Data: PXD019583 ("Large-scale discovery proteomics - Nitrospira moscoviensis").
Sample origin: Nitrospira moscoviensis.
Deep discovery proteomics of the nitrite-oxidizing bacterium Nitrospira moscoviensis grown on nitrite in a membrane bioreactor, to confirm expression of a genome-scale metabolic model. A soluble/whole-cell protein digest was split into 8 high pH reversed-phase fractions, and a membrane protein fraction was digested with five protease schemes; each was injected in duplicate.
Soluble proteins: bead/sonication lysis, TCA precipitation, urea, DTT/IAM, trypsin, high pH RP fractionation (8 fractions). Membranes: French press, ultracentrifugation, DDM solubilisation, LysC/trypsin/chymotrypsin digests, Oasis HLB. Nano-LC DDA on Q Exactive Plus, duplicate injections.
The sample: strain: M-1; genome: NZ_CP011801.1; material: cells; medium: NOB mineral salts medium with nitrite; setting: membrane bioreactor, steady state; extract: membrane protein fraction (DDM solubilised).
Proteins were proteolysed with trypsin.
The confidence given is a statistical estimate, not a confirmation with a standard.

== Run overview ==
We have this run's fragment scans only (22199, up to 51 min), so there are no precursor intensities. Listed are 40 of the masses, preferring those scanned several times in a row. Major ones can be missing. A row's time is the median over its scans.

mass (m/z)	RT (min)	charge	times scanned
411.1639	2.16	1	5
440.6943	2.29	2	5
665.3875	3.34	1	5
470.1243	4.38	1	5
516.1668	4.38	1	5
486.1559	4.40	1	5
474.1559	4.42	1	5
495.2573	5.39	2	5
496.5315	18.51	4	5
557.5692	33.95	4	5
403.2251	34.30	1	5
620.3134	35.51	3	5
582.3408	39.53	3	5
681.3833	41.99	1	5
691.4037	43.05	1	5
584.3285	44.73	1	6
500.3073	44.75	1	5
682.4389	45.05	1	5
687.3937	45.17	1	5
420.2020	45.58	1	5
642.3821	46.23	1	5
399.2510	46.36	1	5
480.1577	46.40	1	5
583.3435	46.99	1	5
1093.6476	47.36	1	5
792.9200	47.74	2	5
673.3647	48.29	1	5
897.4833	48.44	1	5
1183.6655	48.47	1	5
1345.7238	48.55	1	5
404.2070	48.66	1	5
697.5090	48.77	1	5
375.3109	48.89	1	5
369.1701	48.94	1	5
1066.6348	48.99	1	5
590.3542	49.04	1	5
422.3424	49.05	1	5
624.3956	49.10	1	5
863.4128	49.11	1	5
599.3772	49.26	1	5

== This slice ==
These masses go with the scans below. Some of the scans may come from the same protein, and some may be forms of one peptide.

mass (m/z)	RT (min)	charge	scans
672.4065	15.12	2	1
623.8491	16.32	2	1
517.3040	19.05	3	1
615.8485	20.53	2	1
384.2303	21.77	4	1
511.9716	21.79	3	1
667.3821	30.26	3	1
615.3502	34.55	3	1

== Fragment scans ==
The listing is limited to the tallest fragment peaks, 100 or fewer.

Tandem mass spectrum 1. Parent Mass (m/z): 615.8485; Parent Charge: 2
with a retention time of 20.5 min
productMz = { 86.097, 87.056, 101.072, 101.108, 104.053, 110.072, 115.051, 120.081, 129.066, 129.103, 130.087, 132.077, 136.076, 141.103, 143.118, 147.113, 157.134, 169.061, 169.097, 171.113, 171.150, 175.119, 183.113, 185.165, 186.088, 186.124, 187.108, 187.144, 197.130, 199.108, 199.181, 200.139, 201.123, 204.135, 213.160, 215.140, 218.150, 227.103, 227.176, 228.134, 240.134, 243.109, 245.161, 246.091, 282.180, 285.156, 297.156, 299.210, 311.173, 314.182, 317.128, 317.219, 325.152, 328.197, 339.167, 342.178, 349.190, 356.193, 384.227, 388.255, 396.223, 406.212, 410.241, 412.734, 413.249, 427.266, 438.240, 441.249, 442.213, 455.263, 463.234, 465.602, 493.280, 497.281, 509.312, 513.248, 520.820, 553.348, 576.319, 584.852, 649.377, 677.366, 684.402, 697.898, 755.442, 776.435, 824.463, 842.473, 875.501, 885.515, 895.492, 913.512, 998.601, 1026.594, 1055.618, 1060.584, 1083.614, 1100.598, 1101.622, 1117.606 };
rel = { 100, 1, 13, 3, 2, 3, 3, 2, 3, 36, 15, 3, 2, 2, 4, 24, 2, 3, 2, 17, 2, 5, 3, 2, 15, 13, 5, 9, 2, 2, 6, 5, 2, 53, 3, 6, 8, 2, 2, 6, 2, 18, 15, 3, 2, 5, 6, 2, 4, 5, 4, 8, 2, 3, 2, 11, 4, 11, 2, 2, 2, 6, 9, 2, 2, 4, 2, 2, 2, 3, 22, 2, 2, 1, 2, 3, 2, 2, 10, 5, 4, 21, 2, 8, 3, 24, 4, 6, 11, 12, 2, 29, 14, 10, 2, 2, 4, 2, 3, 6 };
Best match: IGGQVVTIGGMAK
ID confidence: high, 99%
Source protein: Arginine biosynthesis bifunctional protein ArgJ (argJ, A0A0K2GBD1)
Fragment ions: 147.113 -> y1, 218.150 -> y2, 349.190 -> y3, 406.212 -> y4, 463.234 -> y5, 576.319 -> y6, 677.366 -> y7, 776.435 -> y8, 875.501 -> y9, 1060.584 -> y11, 1117.606 -> y12, 171.113 -> b2, 228.134 -> b3, 356.193 -> b4, 455.263 -> b5, 129.103 -> y1-H2O, 130.087 -> y1-NH3, 201.123 -> y2-NH3, 493.280 -> y10-H2O++, 339.167 -> b4-NH3, 438.240 -> b5-NH3, 143.118 -> a2, 200.139 -> a3, 328.197 -> a4, 427.266 -> a5, 87.056 -> internal-GG-CO, 115.051 -> internal-GG, 186.088 -> internal-GQ, 243.109 -> internal-GGQ, 246.091 -> internal-GGM, 285.156 -> internal-GQV, 317.128 -> internal-GGMA, 342.178 -> internal-GGQV, 384.227 -> internal-GQVV, 86.097 -> L/I immonium, 101.072 -> Q immonium, 101.108 -> K immonium, 104.053 -> M immonium
Further peaks fit a co-eluting peptide: TLLREAASAIGK, charge 2, m/z 615.37; its peaks: 204.135 -> y2, 215.140 -> b2, 317.219 -> y3, 388.255 -> y4, 684.402 -> b6, 755.442 -> b7, 842.473 -> b8, 913.512 -> b9, 1026.594 -> b10, 1083.614 -> b11

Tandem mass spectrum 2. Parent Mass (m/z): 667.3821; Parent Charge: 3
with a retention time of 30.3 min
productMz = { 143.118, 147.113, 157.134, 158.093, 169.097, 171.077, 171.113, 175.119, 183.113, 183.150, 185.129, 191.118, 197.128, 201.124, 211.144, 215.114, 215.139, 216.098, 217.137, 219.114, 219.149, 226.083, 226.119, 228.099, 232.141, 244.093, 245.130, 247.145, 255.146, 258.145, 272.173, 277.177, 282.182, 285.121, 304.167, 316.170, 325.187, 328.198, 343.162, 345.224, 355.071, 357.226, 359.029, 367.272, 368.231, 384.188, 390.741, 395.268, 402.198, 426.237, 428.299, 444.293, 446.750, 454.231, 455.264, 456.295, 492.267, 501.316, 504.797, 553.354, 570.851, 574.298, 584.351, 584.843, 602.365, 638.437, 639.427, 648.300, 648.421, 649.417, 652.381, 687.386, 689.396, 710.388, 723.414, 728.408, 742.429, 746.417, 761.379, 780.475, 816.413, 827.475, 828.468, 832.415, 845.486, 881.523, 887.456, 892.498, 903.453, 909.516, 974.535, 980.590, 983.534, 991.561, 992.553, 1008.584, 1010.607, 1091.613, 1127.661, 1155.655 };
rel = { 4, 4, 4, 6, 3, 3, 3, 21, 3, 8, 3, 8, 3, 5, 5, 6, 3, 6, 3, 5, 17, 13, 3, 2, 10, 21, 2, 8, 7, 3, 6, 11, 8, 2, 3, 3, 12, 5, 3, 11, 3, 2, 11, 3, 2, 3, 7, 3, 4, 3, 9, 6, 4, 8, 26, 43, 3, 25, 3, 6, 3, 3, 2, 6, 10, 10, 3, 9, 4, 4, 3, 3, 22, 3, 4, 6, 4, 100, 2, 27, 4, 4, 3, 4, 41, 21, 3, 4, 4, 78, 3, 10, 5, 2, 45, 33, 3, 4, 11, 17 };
Best match: RLSVPINEVFVGSTGVIGR
ID confidence: high, 99%
Source protein: Arginine biosynthesis bifunctional protein ArgJ (argJ, A0A0K2GBD1)
Fragment ions: 175.119 -> y1, 232.141 -> y2, 345.224 -> y3, 444.293 -> y4, 501.316 -> y5, 602.365 -> y6, 689.396 -> y7, 746.417 -> y8, 845.486 -> y9, 992.553 -> y10, 1091.613 -> y11, 357.226 -> b3, 456.295 -> b4, 277.177 -> b5++, 780.475 -> b7, 390.741 -> b7++, 909.516 -> b8, 455.264 -> b8++, 1008.584 -> b9, 504.797 -> b9++, 1155.655 -> b10, 828.468 -> b16++, 158.093 -> y1-NH3, 215.114 -> y2-NH3, 328.198 -> y3-NH3, 584.351 -> y6-H2O, 728.408 -> y8-H2O, 827.475 -> y9-H2O, 974.535 -> y10-H2O, 648.421 -> b6-H2O, 892.498 -> b8-NH3, 446.750 -> b8-NH3++, 991.561 -> b9-NH3, 428.299 -> a4, 881.523 -> a8, 980.590 -> a9, 1127.661 -> a10, 143.118 -> internal-IG-CO, 171.113 -> internal-IG, 183.113 -> internal-LS-H2O, 183.150 -> internal-PI-CO, 197.128 -> internal-VP, 201.124 -> internal-LS, 211.144 -> internal-PI, 216.098 -> internal-NE-CO, 219.149 -> internal-VF-CO, 226.083 -> internal-NE-H2O, 244.093 -> internal-NE, 247.145 -> internal-VF, 258.145 -> internal-TGV, 304.167 -> internal-FVG, 325.187 -> internal-PIN, 343.162 -> internal-NEV, 454.231 -> internal-PINE

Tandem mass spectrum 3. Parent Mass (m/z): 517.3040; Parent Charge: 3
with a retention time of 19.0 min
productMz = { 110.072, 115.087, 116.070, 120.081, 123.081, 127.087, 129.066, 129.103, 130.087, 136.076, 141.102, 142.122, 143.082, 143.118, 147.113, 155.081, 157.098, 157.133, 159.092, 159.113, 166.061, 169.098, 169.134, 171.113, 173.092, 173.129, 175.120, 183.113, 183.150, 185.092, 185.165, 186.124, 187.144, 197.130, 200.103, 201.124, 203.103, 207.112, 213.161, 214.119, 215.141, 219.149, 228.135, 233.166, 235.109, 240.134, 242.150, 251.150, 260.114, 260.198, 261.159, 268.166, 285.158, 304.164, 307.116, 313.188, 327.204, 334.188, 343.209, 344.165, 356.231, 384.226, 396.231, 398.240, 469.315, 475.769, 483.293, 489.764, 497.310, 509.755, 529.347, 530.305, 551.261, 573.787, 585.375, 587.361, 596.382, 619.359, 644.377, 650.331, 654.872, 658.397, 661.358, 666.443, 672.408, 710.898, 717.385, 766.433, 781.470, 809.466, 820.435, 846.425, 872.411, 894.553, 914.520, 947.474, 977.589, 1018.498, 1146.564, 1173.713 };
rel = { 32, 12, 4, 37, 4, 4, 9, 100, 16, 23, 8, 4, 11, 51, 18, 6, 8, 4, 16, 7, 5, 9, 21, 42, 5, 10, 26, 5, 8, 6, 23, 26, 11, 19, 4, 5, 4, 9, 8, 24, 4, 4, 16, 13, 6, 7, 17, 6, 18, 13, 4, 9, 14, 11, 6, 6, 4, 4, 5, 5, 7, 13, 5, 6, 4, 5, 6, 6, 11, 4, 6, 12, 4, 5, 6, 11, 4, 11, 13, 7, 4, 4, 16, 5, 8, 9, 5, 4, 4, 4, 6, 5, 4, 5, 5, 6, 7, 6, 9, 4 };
Best match: VAAAPVM[+15.9949]LDRLHLK
ID confidence: high, 99%
Source protein: Arginine biosynthesis bifunctional protein ArgJ (argJ, A0A0K2GBD1)
Fragment ions: 147.113 -> y1, 260.198 -> y2, 666.443 -> y5, 781.470 -> y6, 894.553 -> y7, 619.359 -> y10++, 654.872 -> y11++, 171.113 -> b2, 242.150 -> b3, 313.188 -> b4, 129.103 -> y1-H2O, 130.087 -> y1-NH3, 977.589 -> y8-CH4SO, 1173.713 -> y10-CH4SO, 587.361 -> y10-CH4SO++, 143.118 -> a2, 214.119 -> internal-AAA, 240.134 -> internal-AAP, 268.166 -> internal-APV, 344.165 -> internal-PVM[+15.9949], 110.072 -> H immonium

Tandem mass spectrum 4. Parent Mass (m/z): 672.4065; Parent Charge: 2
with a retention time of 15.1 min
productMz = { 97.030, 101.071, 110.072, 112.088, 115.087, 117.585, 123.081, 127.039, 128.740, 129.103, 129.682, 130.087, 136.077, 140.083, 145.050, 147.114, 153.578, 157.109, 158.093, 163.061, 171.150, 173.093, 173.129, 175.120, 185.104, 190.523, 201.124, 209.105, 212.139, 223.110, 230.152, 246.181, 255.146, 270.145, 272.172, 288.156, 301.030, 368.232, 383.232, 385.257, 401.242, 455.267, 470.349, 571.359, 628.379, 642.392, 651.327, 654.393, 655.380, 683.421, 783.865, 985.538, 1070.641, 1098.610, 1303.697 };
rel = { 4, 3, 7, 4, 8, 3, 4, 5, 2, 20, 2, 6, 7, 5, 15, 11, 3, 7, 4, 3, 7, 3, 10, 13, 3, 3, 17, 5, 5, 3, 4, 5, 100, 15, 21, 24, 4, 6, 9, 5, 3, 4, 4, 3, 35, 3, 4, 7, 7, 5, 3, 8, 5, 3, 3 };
Best match: unidentified

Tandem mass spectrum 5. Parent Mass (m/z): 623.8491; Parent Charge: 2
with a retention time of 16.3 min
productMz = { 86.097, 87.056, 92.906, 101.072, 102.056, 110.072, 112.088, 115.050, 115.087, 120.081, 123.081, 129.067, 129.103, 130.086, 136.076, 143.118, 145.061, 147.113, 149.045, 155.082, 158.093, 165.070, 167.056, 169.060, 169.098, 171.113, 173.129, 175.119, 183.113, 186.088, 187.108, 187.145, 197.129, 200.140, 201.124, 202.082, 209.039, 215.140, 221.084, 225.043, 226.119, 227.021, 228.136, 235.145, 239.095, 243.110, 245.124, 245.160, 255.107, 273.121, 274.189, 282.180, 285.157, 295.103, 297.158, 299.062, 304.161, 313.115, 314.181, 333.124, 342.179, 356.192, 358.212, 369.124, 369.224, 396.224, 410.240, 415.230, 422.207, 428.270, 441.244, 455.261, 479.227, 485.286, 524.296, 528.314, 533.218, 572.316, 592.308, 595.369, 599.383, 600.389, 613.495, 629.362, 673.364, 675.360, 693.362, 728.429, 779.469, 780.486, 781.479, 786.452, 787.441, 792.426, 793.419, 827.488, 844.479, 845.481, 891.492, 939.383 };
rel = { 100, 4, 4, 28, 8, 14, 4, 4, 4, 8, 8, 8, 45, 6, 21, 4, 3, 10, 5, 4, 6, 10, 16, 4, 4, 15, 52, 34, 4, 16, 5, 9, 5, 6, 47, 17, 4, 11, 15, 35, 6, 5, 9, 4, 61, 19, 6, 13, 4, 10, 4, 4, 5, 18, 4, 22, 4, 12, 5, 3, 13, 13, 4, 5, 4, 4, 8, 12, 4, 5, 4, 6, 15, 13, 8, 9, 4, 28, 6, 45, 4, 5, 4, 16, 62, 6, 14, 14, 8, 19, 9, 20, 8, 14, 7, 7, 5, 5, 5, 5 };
Against scan 1, the neutral mass is about 16.00 Da heavier. Shared peaks include scan 1's b2, b3, b4, b5 and y1. Shifted by that mass: that scan's y4 to 422.207, y5 to 479.227, y6 to 592.308, y7 to 693.362, y8 to 792.426.
Best match: IGGQVVTIGGM[+15.9949]AK
ID confidence: high, 99%
Source protein: Arginine biosynthesis bifunctional protein ArgJ (argJ, A0A0K2GBD1)
Fragment ions: 147.113 -> y1, 422.207 -> y4, 479.227 -> y5, 592.308 -> y6, 693.362 -> y7, 792.426 -> y8, 891.492 -> y9, 171.113 -> b2, 228.136 -> b3, 356.192 -> b4, 455.261 -> b5, 129.103 -> y1-H2O, 130.086 -> y1-NH3, 201.124 -> y2-NH3, 415.230 -> y5-CH4SO, 528.314 -> y6-CH4SO, 629.362 -> y7-CH4SO, 675.360 -> y7-H2O, 728.429 -> y8-CH4SO, 143.118 -> a2, 200.140 -> a3, 243.110 -> internal-GGQ, 285.157 -> internal-GQV, 333.124 -> internal-GGM[+15.9949]A, 342.179 -> internal-GGQV, 86.097 -> L/I immonium, 101.072 -> Q immonium

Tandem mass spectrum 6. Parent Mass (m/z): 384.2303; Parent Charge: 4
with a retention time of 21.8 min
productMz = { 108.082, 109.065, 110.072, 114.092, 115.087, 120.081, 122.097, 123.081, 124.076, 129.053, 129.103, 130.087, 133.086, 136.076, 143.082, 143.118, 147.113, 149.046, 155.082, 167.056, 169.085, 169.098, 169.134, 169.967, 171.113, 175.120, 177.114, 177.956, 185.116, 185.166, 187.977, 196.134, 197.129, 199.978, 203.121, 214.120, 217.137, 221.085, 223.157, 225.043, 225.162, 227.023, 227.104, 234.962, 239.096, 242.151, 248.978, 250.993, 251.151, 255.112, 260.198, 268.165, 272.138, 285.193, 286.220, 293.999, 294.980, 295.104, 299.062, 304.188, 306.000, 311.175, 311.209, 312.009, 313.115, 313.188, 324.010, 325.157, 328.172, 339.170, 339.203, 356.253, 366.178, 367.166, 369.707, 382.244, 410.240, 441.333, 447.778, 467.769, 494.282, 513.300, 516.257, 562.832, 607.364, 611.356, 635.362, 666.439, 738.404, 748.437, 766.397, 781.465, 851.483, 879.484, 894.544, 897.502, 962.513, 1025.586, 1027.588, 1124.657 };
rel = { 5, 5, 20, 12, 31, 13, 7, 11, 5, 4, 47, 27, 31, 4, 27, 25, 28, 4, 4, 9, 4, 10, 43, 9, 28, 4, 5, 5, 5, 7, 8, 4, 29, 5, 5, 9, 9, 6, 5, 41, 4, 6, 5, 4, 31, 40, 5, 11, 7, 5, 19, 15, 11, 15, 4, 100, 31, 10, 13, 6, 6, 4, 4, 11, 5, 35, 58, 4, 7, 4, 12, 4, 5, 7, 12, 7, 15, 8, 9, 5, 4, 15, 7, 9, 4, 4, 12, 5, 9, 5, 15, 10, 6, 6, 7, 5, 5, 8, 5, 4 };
Relative to scan 3, the neutral mass is about 16.00 Da lighter. Recurring here: that scan's b2, b3, b4, y1, y2, y5, y6 and y7. Shifted by that mass, divided by the ion's charge: scan 3's y10++ to 611.356.
Best match: VAAAPVMLDRLHLK
ID confidence: high, 99%
Source protein: Arginine biosynthesis bifunctional protein ArgJ (argJ, A0A0K2GBD1)
Fragment ions: 147.113 -> y1, 260.198 -> y2, 666.439 -> y5, 781.465 -> y6, 894.544 -> y7, 447.778 -> y7++, 1025.586 -> y8, 513.300 -> y8++, 1124.657 -> y9, 562.832 -> y9++, 611.356 -> y10++, 171.113 -> b2, 242.151 -> b3, 313.188 -> b4, 410.240 -> b5, 129.103 -> y1-H2O, 130.087 -> y1-NH3, 143.118 -> a2, 285.193 -> a4, 382.244 -> a5, 214.120 -> internal-AAA, 268.165 -> internal-APV, 339.203 -> internal-AAPV, 516.257 -> internal-MLDR, 110.072 -> H immonium

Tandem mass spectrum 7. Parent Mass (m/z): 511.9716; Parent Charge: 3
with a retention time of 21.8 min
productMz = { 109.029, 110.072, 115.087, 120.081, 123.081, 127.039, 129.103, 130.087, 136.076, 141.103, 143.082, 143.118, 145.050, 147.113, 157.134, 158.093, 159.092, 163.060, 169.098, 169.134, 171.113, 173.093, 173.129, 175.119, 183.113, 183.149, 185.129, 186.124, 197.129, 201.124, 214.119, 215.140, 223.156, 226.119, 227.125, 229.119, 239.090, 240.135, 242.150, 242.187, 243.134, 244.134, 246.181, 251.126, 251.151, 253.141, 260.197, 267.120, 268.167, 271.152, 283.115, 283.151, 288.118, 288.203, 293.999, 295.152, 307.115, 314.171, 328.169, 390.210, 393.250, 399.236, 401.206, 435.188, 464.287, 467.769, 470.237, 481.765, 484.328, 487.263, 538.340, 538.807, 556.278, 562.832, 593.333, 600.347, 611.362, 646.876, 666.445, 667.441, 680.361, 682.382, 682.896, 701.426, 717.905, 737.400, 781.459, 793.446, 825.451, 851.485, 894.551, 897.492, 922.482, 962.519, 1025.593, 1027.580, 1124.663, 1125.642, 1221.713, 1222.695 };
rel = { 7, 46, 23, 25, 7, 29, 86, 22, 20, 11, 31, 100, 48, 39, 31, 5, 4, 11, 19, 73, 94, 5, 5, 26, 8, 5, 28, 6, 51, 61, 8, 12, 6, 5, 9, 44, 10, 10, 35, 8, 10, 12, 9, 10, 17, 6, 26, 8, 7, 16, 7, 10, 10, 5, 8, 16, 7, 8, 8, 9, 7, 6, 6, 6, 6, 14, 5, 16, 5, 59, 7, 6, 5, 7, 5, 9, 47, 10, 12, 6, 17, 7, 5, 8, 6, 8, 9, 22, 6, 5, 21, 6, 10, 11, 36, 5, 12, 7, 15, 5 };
Same neutral mass as scan 6, at another charge and at about the same time. Shared peaks include scan 6's y2, y5, y6, y7, y8, y9, y9++ and y10++.
Best match: VAAAPVMLDRLHLK
ID confidence: high, 99%
Source protein: Arginine biosynthesis bifunctional protein ArgJ (argJ, A0A0K2GBD1)
Fragment ions: 147.113 -> y1, 260.197 -> y2, 666.445 -> y5, 781.459 -> y6, 894.551 -> y7, 1025.593 -> y8, 1124.663 -> y9, 562.832 -> y9++, 1221.713 -> y10, 611.362 -> y10++, 646.876 -> y11++, 171.113 -> b2, 242.150 -> b3, 129.103 -> y1-H2O, 130.087 -> y1-NH3, 242.187 -> y2-H2O, 143.118 -> a2, 214.119 -> internal-AAA, 240.135 -> internal-AAP, 268.167 -> internal-APV, 328.169 -> internal-PVM, 556.278 -> internal-PVMLD, 110.072 -> H immonium

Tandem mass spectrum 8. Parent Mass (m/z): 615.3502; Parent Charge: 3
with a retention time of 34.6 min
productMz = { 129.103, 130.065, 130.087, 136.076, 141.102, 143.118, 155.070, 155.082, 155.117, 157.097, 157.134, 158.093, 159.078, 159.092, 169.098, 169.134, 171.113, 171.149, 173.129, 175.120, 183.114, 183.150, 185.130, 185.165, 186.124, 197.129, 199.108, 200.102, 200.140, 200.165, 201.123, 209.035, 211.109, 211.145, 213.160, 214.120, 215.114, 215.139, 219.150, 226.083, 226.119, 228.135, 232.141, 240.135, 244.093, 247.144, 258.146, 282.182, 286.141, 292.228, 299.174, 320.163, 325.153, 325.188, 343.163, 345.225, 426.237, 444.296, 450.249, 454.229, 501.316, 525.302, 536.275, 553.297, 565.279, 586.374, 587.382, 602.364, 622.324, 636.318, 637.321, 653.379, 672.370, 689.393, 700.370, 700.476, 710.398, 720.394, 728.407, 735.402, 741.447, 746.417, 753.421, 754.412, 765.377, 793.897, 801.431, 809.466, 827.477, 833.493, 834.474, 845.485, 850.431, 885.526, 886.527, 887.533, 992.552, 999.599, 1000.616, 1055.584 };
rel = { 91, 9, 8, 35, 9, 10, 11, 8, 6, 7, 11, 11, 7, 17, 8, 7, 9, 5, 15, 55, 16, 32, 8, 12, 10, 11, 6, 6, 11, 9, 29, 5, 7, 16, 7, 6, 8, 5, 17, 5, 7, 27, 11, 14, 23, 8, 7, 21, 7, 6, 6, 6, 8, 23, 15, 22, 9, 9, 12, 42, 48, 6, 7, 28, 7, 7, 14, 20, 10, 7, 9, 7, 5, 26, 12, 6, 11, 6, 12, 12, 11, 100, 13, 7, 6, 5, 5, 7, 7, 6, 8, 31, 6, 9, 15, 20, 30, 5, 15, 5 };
Relative to scan 2, this peptide measures about 156.10 Da lighter. The peaks in common include that scan's y3, y4, y5, y6, y7, y8, y9 and y10. Moved by the same mass: that scan's b3 to 201.123 (b2 here), b8 to 753.421 (b7 here).
Best match: LSVPINEVFVGSTGVIGR
ID confidence: high, 99%
Source protein: Arginine biosynthesis bifunctional protein ArgJ (argJ, A0A0K2GBD1)
Fragment ions: 175.120 -> y1, 232.141 -> y2, 345.225 -> y3, 444.296 -> y4, 501.316 -> y5, 602.364 -> y6, 689.393 -> y7, 746.417 -> y8, 845.485 -> y9, 992.552 -> y10, 201.123 -> b2, 753.421 -> b7, 158.093 -> y1-NH3, 215.114 -> y2-NH3, 672.370 -> y7-NH3, 728.407 -> y8-H2O, 827.477 -> y9-H2O, 183.114 -> b2-H2O, 282.182 -> b3-H2O, 735.402 -> b7-H2O, 834.474 -> b8-H2O, 173.129 -> a2, 240.135 -> internal-TGV-H2O, 258.146 -> internal-TGV, 325.153 -> internal-NEV-H2O, 325.188 -> internal-PIN, 343.163 -> internal-NEV, 454.229 -> internal-PINE, 553.297 -> internal-PINEV, 700.370 -> internal-PINEVF

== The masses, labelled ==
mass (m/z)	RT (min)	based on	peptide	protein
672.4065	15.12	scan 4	unassigned	-
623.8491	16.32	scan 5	IGGQVVTIGGM[+15.9949]AK	argJ
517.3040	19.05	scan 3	VAAAPVM[+15.9949]LDRLHLK	argJ
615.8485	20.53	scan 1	IGGQVVTIGGMAK	argJ
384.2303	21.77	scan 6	VAAAPVMLDRLHLK	argJ
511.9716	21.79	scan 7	VAAAPVMLDRLHLK	argJ
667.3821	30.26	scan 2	RLSVPINEVFVGSTGVIGR	argJ
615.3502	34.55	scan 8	LSVPINEVFVGSTGVIGR	argJ

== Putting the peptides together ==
- Scans 1, 2, 3, 5, 6, 7 and 8: 4 peptides of Arginine biosynthesis bifunctional protein ArgJ (argJ, A0A0K2GBD1). These scans cover residues 51-64, 100-118 and 164-176 of its 401 residues.